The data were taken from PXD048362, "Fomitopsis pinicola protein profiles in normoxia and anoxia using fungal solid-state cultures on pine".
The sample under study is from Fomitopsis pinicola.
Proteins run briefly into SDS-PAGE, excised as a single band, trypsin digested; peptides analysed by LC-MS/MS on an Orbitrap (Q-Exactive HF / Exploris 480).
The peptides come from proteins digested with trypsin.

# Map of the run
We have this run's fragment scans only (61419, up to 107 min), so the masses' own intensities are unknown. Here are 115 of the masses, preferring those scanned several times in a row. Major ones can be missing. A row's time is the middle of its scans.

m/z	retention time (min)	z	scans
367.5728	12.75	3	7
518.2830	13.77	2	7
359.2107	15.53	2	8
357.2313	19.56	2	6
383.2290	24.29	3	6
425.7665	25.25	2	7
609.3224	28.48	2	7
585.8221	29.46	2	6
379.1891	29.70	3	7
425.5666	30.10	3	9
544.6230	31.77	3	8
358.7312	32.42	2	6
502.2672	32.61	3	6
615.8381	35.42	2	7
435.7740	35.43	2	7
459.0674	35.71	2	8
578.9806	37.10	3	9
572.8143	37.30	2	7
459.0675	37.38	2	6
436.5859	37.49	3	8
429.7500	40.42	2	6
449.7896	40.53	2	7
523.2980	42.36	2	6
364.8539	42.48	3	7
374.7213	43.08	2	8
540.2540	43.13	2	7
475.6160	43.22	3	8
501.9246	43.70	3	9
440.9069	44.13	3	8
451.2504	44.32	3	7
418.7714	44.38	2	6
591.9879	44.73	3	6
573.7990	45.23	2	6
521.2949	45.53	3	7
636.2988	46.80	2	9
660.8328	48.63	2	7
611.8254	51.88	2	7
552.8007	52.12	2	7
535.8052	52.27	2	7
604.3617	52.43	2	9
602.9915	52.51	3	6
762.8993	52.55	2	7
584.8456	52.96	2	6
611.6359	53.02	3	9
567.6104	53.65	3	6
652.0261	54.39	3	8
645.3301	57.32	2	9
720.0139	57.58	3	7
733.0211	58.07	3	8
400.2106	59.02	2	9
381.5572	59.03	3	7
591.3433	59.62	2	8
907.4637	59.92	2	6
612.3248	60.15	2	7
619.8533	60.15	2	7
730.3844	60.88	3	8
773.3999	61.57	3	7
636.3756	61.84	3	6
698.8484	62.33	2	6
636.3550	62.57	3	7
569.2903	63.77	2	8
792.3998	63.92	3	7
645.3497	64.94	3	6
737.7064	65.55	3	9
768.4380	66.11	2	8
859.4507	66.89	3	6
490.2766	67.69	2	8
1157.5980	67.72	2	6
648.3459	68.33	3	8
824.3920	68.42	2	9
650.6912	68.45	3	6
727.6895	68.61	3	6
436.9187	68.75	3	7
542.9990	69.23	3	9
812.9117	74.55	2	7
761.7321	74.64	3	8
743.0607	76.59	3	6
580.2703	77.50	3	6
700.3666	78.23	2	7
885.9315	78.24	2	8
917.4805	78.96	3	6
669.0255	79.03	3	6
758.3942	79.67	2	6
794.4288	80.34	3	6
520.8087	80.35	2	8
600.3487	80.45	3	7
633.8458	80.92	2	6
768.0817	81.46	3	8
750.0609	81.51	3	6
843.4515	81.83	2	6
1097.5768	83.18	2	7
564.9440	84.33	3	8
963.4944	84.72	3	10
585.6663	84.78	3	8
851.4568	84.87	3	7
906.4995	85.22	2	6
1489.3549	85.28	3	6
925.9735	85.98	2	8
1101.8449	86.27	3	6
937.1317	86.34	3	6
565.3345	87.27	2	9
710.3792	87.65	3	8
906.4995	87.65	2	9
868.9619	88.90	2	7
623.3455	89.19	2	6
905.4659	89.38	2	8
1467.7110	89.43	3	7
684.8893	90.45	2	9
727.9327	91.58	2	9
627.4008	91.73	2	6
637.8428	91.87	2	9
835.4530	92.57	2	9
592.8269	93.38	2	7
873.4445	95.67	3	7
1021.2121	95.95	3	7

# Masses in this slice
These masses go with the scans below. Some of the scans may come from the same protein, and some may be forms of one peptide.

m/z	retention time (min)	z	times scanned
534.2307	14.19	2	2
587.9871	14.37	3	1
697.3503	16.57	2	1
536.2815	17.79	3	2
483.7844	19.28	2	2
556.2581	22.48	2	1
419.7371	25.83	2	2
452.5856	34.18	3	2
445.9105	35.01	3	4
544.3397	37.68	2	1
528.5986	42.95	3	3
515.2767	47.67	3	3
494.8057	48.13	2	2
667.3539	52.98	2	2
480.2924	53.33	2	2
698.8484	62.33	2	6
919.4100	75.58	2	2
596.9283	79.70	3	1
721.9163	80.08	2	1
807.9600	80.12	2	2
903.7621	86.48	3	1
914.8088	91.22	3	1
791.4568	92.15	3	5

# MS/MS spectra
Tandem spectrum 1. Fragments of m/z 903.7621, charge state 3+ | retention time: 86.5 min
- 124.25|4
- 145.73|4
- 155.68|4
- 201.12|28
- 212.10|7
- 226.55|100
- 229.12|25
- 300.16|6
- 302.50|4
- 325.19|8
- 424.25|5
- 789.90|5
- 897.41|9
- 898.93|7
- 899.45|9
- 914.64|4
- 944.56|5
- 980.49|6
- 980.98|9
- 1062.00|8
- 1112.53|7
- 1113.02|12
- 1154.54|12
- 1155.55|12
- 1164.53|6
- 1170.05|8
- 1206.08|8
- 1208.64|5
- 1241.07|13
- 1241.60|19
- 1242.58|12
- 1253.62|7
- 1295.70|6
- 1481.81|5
Plausible peptides: {"DIAADTYYLEYDTERAGTFEPLR": "90%"}
Labelled peaks: a2+ (201.12); b2+ (229.12); b3+ (300.16); y15++ (898.93); y16++ (980.49); y16++ isotope (980.98); y17++ (1062.00); y18++ (1112.53); y18++ isotope (1113.02); y19++ (1170.05); y21++ (1241.07)

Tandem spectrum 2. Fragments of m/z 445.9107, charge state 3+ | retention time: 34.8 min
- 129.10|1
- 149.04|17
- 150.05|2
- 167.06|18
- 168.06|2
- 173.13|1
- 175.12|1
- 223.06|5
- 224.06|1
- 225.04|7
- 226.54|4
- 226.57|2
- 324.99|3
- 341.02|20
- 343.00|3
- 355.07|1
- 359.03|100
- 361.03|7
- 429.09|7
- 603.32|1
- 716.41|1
Plausible peptides: {"VASQPHLSPPFR": "90%"}
Labelled peaks: y1+ (175.12); y5+ (603.32); y6+ (716.41)

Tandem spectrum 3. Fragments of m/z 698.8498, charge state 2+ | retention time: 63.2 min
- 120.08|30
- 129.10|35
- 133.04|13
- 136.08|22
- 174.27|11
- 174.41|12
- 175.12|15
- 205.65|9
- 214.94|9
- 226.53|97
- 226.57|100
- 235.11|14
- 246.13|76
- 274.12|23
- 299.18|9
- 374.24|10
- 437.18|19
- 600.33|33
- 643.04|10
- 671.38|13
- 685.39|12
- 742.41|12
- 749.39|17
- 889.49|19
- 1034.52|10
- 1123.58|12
Plausible peptides: {"C(+57.02)LYAFAAPENIK": "99%"}
Labelled peaks: imm. F (120.08); y1-H2O+ (129.10); a1+ (133.04); imm. Y (136.08); int(YA) (235.11); a2+ (246.13); b2+ (274.12); y3+ (374.24); b3+ (437.18); y5+ (600.33); y6+ (671.38); y7+ (742.41); y8+ (889.49); y10+ (1123.58)

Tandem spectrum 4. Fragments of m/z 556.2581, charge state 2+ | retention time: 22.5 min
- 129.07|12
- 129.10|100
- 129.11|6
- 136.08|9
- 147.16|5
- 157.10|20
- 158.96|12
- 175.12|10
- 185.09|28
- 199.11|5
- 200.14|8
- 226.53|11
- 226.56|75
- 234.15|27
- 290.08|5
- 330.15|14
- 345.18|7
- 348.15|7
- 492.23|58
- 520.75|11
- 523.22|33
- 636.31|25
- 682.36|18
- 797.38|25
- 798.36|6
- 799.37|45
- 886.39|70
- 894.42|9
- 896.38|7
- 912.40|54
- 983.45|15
Plausible peptides: {"GAPSYIC(+57.02)ESK": "99%"}
Labelled peaks: b2+ (129.07); y1-H2O+ (129.10); imm. Y (136.08); int(PS-CO) (157.10); int(PS) (185.09); y2+ (234.15); int(C(+57.02)E) (290.08); int(PSY-H2O) (330.15); y3-H2O+ (345.18); int(PSY) (348.15); y8++ (492.23); y4+ (523.22); y5+ (636.31); y6+ (799.37); y7+ (886.39); y8+ (983.45)

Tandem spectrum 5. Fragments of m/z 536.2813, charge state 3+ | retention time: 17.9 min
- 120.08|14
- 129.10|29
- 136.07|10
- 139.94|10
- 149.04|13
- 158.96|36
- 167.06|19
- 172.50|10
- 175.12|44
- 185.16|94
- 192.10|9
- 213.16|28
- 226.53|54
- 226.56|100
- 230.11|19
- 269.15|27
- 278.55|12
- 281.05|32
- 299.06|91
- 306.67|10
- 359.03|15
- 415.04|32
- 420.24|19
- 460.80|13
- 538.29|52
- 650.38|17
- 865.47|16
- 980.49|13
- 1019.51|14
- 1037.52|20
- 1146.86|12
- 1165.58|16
Plausible peptides: {"IVQTQGN(+0.98)TNIPQHR": "90%", "IVQTQGNTN(+0.98)IPQHR": "5%"}
Labelled peaks (first sequence): y1+ (175.12); a2+ (185.16); b2+ (213.16); y4++ (269.15); y5+ (650.38); y7+ (865.47); y8+ (980.49); y9-H2O+ (1019.51); y9+ (1037.52); y10+ (1165.58)

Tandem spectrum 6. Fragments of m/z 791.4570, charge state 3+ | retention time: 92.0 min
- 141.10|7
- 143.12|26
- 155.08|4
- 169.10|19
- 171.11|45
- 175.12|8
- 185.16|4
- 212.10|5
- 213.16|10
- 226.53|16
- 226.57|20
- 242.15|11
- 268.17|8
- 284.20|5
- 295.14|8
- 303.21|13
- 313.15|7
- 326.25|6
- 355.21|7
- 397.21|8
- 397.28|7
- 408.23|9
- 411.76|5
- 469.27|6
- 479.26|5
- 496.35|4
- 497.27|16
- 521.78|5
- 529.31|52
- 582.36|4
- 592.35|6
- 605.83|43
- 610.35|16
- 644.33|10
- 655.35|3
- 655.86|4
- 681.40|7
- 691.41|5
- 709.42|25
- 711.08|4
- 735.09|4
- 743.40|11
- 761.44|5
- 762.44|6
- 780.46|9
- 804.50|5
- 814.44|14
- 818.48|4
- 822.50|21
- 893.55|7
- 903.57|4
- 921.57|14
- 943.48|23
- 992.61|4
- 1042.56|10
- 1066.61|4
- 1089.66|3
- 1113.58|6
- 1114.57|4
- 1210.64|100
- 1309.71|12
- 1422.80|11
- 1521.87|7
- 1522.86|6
Plausible peptides: {"AVAPGGTLAIVLVPAVEAVDPEKR": "98%"}
Labelled peaks: int(AP-CO) (141.10); a2+ (143.12); int(PG) (155.08); int(AP) (169.10); b2+ (171.11); y1+ (175.12); int(IV-CO) (185.16); int(PGG) (212.10); int(IV) (213.16); b3+ (242.15); int(VAP) (268.17); int(AIV) (284.20); y2+ (303.21); int(PGGT) (313.15); int(IVL) (326.25); int(PAVE) (397.21); int(LAIV) (397.28); int(PGGTLA) (497.27); y9++ (521.78); y4+ (529.31); y11++ (605.83); y5+ (644.33); y12++ (655.35); y12++ isotope (655.86); y6+ (743.40); y14++ (761.44); y7+ (814.44); y8+ (943.48); y9+ (1042.56); y10+ (1113.58); y11+ (1210.64); y12+ (1309.71); y13+ (1422.80); y14+ (1521.87)

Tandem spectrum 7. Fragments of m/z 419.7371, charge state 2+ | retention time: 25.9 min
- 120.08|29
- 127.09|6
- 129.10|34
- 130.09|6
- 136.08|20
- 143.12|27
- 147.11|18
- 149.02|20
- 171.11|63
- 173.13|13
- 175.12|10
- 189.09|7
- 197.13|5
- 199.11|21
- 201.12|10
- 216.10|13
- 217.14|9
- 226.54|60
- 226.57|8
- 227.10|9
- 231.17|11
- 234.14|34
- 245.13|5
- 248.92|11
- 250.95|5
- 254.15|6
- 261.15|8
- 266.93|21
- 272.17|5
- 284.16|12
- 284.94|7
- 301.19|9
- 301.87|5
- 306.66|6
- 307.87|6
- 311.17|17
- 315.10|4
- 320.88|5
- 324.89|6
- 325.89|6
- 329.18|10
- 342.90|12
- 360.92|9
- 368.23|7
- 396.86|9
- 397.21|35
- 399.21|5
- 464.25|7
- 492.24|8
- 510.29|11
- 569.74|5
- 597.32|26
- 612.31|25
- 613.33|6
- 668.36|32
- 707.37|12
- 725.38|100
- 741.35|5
Plausible peptides: {"LGASLYSK": "99%"}
Labelled peaks: y1-H2O+ (129.10); y1-NH3+ (130.09); imm. Y (136.08); a2+ (143.12); y1+ (147.11); b2+ (171.11); int(SL-CO) (173.13); int(SL) (201.12); int(GAS) (216.10); y2+ (234.14); a4+ (301.19); b4-H2O+ (311.17); b4+ (329.18); y3+ (397.21); y4+ (510.29); y5+ (597.32); y6+ (668.36); y7-H2O+ (707.37); y7+ (725.38)

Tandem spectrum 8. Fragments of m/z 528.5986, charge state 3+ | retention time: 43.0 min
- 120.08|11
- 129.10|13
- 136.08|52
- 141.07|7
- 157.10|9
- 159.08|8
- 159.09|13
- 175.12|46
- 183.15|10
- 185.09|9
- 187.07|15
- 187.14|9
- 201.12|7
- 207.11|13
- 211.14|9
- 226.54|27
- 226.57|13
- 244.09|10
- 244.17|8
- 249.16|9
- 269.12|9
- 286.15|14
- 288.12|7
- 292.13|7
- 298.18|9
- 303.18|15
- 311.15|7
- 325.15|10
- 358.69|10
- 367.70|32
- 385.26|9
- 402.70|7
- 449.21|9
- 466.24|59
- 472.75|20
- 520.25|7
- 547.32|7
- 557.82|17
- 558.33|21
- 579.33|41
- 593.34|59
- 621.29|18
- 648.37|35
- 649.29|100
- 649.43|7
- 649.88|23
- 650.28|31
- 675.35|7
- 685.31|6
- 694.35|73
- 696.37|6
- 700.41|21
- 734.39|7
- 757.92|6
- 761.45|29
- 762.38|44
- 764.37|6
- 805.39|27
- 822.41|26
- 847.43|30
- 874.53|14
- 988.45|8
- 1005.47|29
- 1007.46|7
Plausible peptides: {"AYREEIQDLYQR": "99%"}
Labelled peaks: imm. Y (136.08); y1+ (175.12); a2+ (207.11); int(QD) (244.09); y2-NH3+ (286.15); int(YQ) (292.13); y2+ (303.18); b5++ (325.15); y6-H2O++ (402.70); y3-NH3+ (449.21); y3+ (466.24); b4+ (520.25); y4+ (579.33); b5+ (649.29); y10++ (675.35); y5+ (694.35); a6+ (734.39); b6+ (762.38); y6-NH3+ (805.39); y6+ (822.41); b8+ (1005.47)

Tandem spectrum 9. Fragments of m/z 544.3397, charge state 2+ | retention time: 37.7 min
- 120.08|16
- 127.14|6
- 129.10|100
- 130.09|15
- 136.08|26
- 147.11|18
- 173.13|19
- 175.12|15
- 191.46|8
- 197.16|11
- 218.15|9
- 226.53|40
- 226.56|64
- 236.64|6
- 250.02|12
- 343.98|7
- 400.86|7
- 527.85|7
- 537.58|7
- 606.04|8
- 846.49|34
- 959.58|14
Plausible peptides: {"KLSLVTDIAK": "90%"}
Labelled peaks: y1-H2O+ (129.10); y1-NH3+ (130.09); y1+ (147.11); y2+ (218.15); y8+ (846.49); y9+ (959.58)

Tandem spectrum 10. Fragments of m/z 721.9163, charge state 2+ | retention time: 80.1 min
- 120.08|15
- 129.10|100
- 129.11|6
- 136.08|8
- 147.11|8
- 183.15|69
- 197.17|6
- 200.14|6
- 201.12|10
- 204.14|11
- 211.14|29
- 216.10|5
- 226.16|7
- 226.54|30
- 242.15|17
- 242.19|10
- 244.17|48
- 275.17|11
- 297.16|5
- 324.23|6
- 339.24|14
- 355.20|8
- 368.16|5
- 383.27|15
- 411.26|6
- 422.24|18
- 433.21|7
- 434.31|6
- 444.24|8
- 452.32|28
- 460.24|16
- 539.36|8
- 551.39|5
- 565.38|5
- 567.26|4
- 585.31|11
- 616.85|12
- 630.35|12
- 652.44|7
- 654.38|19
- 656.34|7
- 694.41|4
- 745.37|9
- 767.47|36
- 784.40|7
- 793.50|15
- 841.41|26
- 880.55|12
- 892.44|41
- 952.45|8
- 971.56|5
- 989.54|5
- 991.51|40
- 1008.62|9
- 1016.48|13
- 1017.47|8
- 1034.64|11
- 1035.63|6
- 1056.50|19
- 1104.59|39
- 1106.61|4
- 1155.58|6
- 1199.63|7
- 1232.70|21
Plausible peptides: {"PIKLVFDAVSEPK": "99%"}
Labelled peaks: imm. F (120.08); y1-H2O+ (129.10); y1+ (147.11); a2+ (183.15); b2+ (211.14); y2-H2O+ (226.16); int(IK) (242.19); y2+ (244.17); b3+ (339.24); y3-H2O+ (355.20); int(VFDA) (433.21); b4-H2O+ (434.31); b4+ (452.32); y4+ (460.24); b5+ (551.39); y11++ (616.85); y6+ (630.35); y7+ (745.37); y8+ (892.44); y9+ (991.51); y10+ (1104.59); y11+ (1232.70)

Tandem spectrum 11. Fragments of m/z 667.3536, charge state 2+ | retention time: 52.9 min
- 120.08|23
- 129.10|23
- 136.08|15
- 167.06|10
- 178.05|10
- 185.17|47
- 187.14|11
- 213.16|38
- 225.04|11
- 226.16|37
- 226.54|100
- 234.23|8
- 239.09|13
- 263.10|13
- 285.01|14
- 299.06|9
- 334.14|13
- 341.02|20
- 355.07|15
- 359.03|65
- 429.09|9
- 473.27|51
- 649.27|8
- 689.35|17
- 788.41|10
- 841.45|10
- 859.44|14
Plausible peptides: {"LVFDAVSEPKTQ": "90%"}
Labelled peaks: imm. F (120.08); a2+ (185.17); b2+ (213.16); int(FDA) (334.14); y4+ (473.27); y6+ (689.35); y7+ (788.41); y8-H2O+ (841.45); y8+ (859.44)

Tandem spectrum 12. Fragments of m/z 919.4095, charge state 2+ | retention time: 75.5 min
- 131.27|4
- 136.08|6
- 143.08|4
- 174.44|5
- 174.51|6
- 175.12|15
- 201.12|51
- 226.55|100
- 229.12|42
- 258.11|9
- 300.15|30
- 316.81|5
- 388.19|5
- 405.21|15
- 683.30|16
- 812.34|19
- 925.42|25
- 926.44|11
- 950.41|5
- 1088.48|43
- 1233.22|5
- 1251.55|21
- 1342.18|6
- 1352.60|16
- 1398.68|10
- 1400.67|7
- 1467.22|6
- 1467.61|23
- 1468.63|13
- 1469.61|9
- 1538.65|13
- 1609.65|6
Plausible peptides: {"DIAADTYYLEYDTER": "99%"}
Labelled peaks: imm. Y (136.08); int(AA) (143.08); y1+ (175.12); a2+ (201.12); b2+ (229.12); int(AAD) (258.11); b3+ (300.15); y3-NH3+ (388.19); y3+ (405.21); y5+ (683.30); y6+ (812.34); y7+ (925.42); y8+ (1088.48); y9+ (1251.55); y10+ (1352.60); y11+ (1467.61); y12+ (1538.65)

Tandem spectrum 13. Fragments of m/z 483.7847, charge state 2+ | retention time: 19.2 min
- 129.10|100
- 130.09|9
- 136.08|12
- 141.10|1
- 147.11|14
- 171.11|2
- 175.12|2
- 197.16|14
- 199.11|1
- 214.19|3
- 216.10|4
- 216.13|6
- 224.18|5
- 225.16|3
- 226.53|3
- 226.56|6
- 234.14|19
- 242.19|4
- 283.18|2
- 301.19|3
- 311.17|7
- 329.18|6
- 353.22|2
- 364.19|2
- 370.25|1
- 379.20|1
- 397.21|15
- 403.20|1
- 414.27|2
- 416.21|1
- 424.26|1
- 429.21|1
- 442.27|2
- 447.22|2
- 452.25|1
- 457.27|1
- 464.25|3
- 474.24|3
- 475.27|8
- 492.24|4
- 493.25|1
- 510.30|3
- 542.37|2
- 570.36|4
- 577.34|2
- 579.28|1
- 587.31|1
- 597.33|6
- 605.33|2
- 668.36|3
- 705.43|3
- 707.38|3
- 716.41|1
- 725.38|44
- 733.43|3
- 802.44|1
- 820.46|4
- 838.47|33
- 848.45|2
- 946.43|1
Compared with scan 7, this peptide measures about 128.10 Da heavier. The peaks in common include that scan's y1+, y2+, y3+, y4+, y5+, y6+ and y7+. Moved by the same mass: that scan's b4+ to 457.27 (b5+ here).
Plausible peptides: {"KLGASLYSK": "99%"}
Labelled peaks: y1-H2O+ (129.10); y1-NH3+ (130.09); imm. Y (136.08); y1+ (147.11); int(LG) (171.11); a2+ (214.19); int(GAS) (216.10); y2-H2O+ (216.13); b2-H2O+ (224.18); b2-NH3+ (225.16); y2+ (234.14); b2+ (242.19); int(LGAS) (329.18); b4-NH3+ (353.22); int(SLY) (364.19); b4+ (370.25); y3-H2O+ (379.20); y3+ (397.21); b5+ (457.27); precursor-NH3++ (475.27); y4+ (510.30); a6+ (542.37); b6+ (570.36); y5+ (597.33); y6+ (668.36); a7+ (705.43); y7-H2O+ (707.38); y7+ (725.38); b7+ (733.43); b8-H2O+ (802.44); b8+ (820.46); y8+ (838.47)

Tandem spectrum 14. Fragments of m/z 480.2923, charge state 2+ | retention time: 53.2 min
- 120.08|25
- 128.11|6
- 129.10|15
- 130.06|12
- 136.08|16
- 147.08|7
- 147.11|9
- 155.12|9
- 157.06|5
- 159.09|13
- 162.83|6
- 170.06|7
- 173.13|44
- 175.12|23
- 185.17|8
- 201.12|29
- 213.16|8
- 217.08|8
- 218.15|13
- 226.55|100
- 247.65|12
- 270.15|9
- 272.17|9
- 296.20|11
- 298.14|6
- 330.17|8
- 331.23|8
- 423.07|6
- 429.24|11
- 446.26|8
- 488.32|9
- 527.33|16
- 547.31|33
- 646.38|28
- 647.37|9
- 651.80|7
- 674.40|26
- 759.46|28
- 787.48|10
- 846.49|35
Relative to scan 9, this peptide measures about 128.09 Da lighter. The peaks in common include that scan's y1+, y2+ and y8+.
Plausible peptides: {"LSLVTDIAK": "99%"}
Labelled peaks: y1-H2O+ (129.10); y1+ (147.11); a2+ (173.13); b2+ (201.12); y2+ (218.15); b3-H2O+ (296.20); int(TDI) (330.17); y3+ (331.23); y4-NH3+ (429.24); y4+ (446.26); y5+ (547.31); y6+ (646.38); y7+ (759.46); y8+ (846.49)

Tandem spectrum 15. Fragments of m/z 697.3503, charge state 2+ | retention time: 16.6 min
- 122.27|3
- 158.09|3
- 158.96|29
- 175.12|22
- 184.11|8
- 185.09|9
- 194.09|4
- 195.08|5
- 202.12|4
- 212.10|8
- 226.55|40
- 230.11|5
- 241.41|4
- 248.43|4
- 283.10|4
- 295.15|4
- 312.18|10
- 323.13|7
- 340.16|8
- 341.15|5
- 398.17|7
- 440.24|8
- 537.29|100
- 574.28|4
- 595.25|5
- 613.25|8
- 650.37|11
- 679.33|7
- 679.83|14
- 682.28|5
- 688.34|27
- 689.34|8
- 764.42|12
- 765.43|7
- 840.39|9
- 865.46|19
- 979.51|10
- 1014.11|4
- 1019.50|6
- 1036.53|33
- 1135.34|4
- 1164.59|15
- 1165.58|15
Relative to scan 5, the neutral mass is about 213.14 Da lighter. Recurring here: that scan's y1+, y5+ and y7+.
Plausible peptides: {"QTQGNTNIPQHR": "99%"}
Labelled peaks: y1-NH3+ (158.09); y1+ (175.12); a2+ (202.12); b2-H2O+ (212.10); b2+ (230.11); y2-NH3+ (295.15); y2+ (312.18); b3-H2O+ (340.16); b3-NH3+ (341.15); b4-NH3+ (398.17); y3+ (440.24); y4+ (537.29); y10-NH3++ (574.28); b6-NH3+ (613.25); y5+ (650.37); precursor-H2O++ (688.34); y6+ (764.42); b8-NH3+ (840.39); y7+ (865.46); y8+ (979.51); y9-NH3+ (1019.50); y9+ (1036.53); y10+ (1164.59); y10+ isotope (1165.58)

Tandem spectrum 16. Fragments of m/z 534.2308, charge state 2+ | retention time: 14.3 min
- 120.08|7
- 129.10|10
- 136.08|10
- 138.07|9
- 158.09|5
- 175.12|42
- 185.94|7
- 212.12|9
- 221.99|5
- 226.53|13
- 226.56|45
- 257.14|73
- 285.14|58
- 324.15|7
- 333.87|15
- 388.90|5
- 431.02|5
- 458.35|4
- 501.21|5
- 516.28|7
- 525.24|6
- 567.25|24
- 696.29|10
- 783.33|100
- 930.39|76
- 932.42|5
Plausible peptides: {"HFSEGGYDR": "99%"}
Labelled peaks: imm. F (120.08); imm. Y (136.08); y1-NH3+ (158.09); y1+ (175.12); a2+ (257.14); b2+ (285.14); b4+ (501.21); y5+ (567.25); y6+ (696.29); y7+ (783.33); y8+ (930.39)

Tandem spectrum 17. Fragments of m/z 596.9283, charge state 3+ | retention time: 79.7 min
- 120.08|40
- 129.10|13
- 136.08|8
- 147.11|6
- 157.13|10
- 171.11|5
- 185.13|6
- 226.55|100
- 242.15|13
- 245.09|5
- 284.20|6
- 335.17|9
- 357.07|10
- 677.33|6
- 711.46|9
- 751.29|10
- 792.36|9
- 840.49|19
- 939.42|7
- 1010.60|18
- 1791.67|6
Plausible peptides: {"HMFYDGVFDNLDGMK": "90%"}
Labelled peaks: imm. F (120.08); y1-H2O+ (129.10); imm. Y (136.08); y1+ (147.11); y3+ (335.17); y6+ (677.33); b6+ (751.29); y7+ (792.36); y8+ (939.42)
Probable second peptide in the scan: ALGLELPVNLR, 2+, precursor 597.86. Ions: b2+ (185.13); b3+ (242.15); y6+ (711.46); y7+ (840.49); y9+ (1010.60)

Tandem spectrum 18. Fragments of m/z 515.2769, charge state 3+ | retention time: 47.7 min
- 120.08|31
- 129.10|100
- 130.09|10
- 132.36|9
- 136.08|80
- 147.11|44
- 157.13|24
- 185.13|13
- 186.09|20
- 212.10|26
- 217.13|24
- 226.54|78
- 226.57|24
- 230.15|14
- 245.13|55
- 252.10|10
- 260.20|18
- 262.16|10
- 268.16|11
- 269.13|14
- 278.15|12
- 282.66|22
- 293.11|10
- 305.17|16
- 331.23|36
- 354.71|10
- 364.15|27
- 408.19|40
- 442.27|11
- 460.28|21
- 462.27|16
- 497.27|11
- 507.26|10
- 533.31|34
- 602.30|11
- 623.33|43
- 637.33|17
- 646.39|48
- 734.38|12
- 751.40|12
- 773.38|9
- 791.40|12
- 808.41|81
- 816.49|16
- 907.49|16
Plausible peptides: {"TKPFYVGQYEALK": "99%"}
Labelled peaks: imm. F (120.08); y1-H2O+ (129.10); y1-NH3+ (130.09); imm. Y (136.08); y1+ (147.11); b2+ (230.15); y2+ (260.20); y3+ (331.23); int(YEA) (364.15); int(PFY) (408.19); y4-H2O+ (442.27); y4+ (460.28); int(PFYV) (507.26); y5+ (623.33); b5+ (637.33); y6-NH3+ (734.38); y6+ (751.40); y7-NH3+ (791.40); y7+ (808.41); y8+ (907.49)

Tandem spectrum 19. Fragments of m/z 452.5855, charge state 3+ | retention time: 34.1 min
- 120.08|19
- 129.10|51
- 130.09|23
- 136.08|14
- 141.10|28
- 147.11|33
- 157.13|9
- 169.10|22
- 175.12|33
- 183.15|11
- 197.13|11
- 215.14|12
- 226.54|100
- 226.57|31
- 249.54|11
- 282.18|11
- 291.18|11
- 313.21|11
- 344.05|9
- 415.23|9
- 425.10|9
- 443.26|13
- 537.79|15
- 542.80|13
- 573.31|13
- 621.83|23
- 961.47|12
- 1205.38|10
Plausible peptides: {"LPALEDKDEVVK": "90%"}
Labelled peaks: y1-H2O+ (129.10); y1-NH3+ (130.09); y1+ (147.11); a2+ (183.15); b3+ (282.18); y9++ (537.79); y10++ (573.31); y11++ (621.83); y8+ (961.47)

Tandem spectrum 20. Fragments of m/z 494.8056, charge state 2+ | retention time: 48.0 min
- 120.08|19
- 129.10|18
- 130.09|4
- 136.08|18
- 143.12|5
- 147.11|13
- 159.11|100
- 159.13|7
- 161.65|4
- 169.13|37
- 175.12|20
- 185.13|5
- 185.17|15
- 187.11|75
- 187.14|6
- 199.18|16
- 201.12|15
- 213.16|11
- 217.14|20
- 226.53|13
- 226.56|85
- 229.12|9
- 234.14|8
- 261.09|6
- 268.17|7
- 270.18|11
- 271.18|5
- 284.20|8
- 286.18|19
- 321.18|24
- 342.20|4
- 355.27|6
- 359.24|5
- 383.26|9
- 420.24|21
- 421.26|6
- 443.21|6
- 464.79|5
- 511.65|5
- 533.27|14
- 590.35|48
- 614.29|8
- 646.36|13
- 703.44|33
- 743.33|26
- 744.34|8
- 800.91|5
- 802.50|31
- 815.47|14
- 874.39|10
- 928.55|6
Plausible peptides: {"SVVLGIVSSK": "99%"}
Labelled peaks: y1-H2O+ (129.10); y1-NH3+ (130.09); y1+ (147.11); a2+ (159.11); int(VL-CO) (185.17); b2+ (187.11); int(VL) (213.16); y2+ (234.14); b3-H2O+ (268.17); int(VLG) (270.18); int(LGI) (284.20); b3+ (286.18); y3+ (321.18); int(VLGI) (383.26); y4+ (420.24); y6+ (590.35); y7+ (703.44); y8+ (802.50)

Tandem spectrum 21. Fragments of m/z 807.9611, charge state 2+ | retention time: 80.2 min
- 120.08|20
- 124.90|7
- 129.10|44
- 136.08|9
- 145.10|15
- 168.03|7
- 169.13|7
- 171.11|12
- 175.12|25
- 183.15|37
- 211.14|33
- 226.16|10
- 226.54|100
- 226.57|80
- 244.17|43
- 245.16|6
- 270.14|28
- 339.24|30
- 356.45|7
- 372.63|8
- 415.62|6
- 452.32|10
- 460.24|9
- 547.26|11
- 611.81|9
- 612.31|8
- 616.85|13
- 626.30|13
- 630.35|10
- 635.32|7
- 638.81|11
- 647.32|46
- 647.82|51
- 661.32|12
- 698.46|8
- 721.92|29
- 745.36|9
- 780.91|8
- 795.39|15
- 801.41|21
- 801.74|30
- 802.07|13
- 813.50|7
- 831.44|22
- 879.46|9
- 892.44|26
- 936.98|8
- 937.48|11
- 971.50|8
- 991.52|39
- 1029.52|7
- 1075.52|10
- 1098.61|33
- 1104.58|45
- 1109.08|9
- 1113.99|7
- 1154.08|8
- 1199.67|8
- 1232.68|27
Relative to scan 10, this peptide measures about 172.09 Da heavier. The peaks in common include that scan's y4+, y6+, y7+, y8+, y9+, y10+, y11+ and y11++.
Plausible peptides: {"TAPIKLVFDAVSEPK": "99%"}
Labelled peaks: imm. F (120.08); y1-H2O+ (129.10); a2+ (145.10); y2-H2O+ (226.16); y2+ (244.17); b3+ (270.14); int(PIK) (339.24); int(PIKL) (452.32); y4+ (460.24); y11++ (616.85); y6+ (630.35); int(PIKLVF) (698.46); y13++ (721.92); y7+ (745.36); y8+ (892.44); y9+ (991.52); y10+ (1104.58); y11+ (1232.68)

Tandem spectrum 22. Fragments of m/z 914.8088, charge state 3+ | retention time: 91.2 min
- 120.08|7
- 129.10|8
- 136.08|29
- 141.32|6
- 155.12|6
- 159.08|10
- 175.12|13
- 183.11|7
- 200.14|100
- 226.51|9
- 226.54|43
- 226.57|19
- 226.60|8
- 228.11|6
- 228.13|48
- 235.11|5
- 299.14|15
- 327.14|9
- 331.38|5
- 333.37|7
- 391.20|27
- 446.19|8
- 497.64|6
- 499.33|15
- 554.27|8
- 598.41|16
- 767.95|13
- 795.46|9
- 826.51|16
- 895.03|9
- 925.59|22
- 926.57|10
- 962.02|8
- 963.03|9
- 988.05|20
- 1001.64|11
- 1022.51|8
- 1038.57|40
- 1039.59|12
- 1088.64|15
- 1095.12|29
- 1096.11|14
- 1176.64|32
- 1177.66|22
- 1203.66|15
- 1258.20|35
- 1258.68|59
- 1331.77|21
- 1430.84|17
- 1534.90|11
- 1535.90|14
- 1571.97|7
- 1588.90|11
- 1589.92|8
Plausible peptides: {"SASAEFNILC(+57.02)DPEAAQIVLDVPVRK": "90%"}
Labelled peaks: imm. F (120.08); y1-H2O+ (129.10); b2+ (159.08); b4-H2O+ (299.14); b5+ (446.19); y4+ (499.33); y5+ (598.41); y14++ (767.95); y7+ (826.51); y8+ (925.59); y17++ (962.02); y14+ (1534.90); y14+ isotope (1535.90)
Probable second peptide in the scan: NIYYLTGESLSAVKDSPFLEVLKR, 3+, precursor 914.83. Ions: y1+ (175.12); b2+ (228.13); b3+ (391.20); y9+ (1088.64); y11+ (1331.77); y12+ (1430.84)

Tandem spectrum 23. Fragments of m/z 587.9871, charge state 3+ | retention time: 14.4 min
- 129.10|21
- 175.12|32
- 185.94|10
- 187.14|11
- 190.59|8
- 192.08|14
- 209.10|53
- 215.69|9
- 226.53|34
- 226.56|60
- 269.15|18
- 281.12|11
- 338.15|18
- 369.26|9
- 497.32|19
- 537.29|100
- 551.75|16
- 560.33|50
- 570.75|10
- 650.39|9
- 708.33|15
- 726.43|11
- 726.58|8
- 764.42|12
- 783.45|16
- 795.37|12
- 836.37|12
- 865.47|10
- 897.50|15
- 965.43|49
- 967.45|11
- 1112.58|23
Compared with scan 15, the neutral mass is about 368.25 Da heavier. The peaks in common include that scan's y1+, y4+, y6+ and y7+.
Plausible peptides: {"RIVQTQGNTNIPQHR": "99%"}
Labelled peaks: y1+ (175.12); y4++ (269.15); b3+ (369.26); b4+ (497.32); y4+ (537.29); b6+ (726.43); y6+ (764.42); b7+ (783.45); y7+ (865.47); b8+ (897.50); b10+ (1112.58)

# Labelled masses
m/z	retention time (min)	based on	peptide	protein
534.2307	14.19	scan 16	HFSEGGYDR	Cobalamin-independent methionine synthase MetE C-terminal/archaeal domain-containing protein (S8FE31)
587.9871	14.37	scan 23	RIVQTQGNTNIPQHR	Enoyl reductase (ER) domain-containing protein (S8FFX6)
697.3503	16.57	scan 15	QTQGNTNIPQHR	Enoyl reductase (ER) domain-containing protein (S8FFX6)
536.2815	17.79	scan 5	IVQTQGN(+0.98)TNIPQHR (site uncertain)	Enoyl reductase (ER) domain-containing protein (S8FFX6)
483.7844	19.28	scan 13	KLGASLYSK	Enoyl reductase (ER) domain-containing protein (S8FFX6)
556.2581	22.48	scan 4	GAPSYIC(+57.02)ESK	Cobalamin-independent methionine synthase MetE C-terminal/archaeal domain-containing protein (S8FE31)
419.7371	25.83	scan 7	LGASLYSK	Enoyl reductase (ER) domain-containing protein (S8FFX6)
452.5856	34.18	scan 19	LPALEDKDEVVK	Cobalamin-independent methionine synthase MetE C-terminal/archaeal domain-containing protein (S8FE31)
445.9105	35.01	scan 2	VASQPHLSPPFR	Cobalamin-independent methionine synthase MetE C-terminal/archaeal domain-containing protein (S8FE31)
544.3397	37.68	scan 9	KLSLVTDIAK	Cobalamin-independent methionine synthase MetE C-terminal/archaeal domain-containing protein (S8FE31)
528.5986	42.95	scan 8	AYREEIQDLYQR	Cobalamin-independent methionine synthase MetE C-terminal/archaeal domain-containing protein (S8FE31)
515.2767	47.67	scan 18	TKPFYVGQYEALK	Cobalamin-independent methionine synthase MetE C-terminal/archaeal domain-containing protein (S8FE31)
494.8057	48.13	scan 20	SVVLGIVSSK	Cobalamin-independent methionine synthase MetE C-terminal/archaeal domain-containing protein (S8FE31)
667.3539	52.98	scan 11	LVFDAVSEPKTQ	Enoyl reductase (ER) domain-containing protein (S8FFX6)
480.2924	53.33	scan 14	LSLVTDIAK	Cobalamin-independent methionine synthase MetE C-terminal/archaeal domain-containing protein (S8FE31)
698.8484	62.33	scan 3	C(+57.02)LYAFAAPENIK	Inosine/uridine-preferring nucleoside hydrolase domain-containing protein (S8DRW8)
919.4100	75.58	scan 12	DIAADTYYLEYDTER	Cobalamin-independent methionine synthase MetE C-terminal/archaeal domain-containing protein (S8FE31)
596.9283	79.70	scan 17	HMFYDGVFDNLDGMK	Cobalamin-independent methionine synthase MetE C-terminal/archaeal domain-containing protein (S8FE31)
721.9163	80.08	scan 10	PIKLVFDAVSEPK	Enoyl reductase (ER) domain-containing protein (S8FFX6)
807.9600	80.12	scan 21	TAPIKLVFDAVSEPK	Enoyl reductase (ER) domain-containing protein (S8FFX6)
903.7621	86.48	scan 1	DIAADTYYLEYDTERAGTFEPLR	Cobalamin-independent methionine synthase MetE C-terminal/archaeal domain-containing protein (S8FE31)
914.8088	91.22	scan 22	SASAEFNILC(+57.02)DPEAAQIVLDVPVRK	Inosine/uridine-preferring nucleoside hydrolase domain-containing protein (S8DRW8)
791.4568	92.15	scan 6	AVAPGGTLAIVLVPAVEAVDPEKR	Enoyl reductase (ER) domain-containing protein (S8FFX6)

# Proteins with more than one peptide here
- Scans 1, 2, 4, 8, 9, 12, 14, 16, 17, 18, 19 and 20: 12 peptides of Cobalamin-independent methionine synthase MetE C-terminal/archaeal domain-containing protein (FOMPIDRAFT_1024052, S8FE31, Fomitopsis schrenkii). These scans cover residues 2-13, 74-88, 115-124, 128-140, 188-199, 268-276, 284-306, 313-334 and 384-393 of its 399 residues.
- Scans 3 and 22: 2 peptides of Inosine/uridine-preferring nucleoside hydrolase domain-containing protein (FOMPIDRAFT_1131350, S8DRW8, Fomitopsis schrenkii). These scans cover residues 53-64 and 178-202 of its 359 residues.
- Scans 5, 6, 7, 10, 11, 13, 15, 21 and 23: 9 peptides of Enoyl reductase (ER) domain-containing protein (FOMPIDRAFT_1023738, S8FFX6, Fomitopsis schrenkii). These scans cover residues 229-245 and 251-297 of its 346 residues.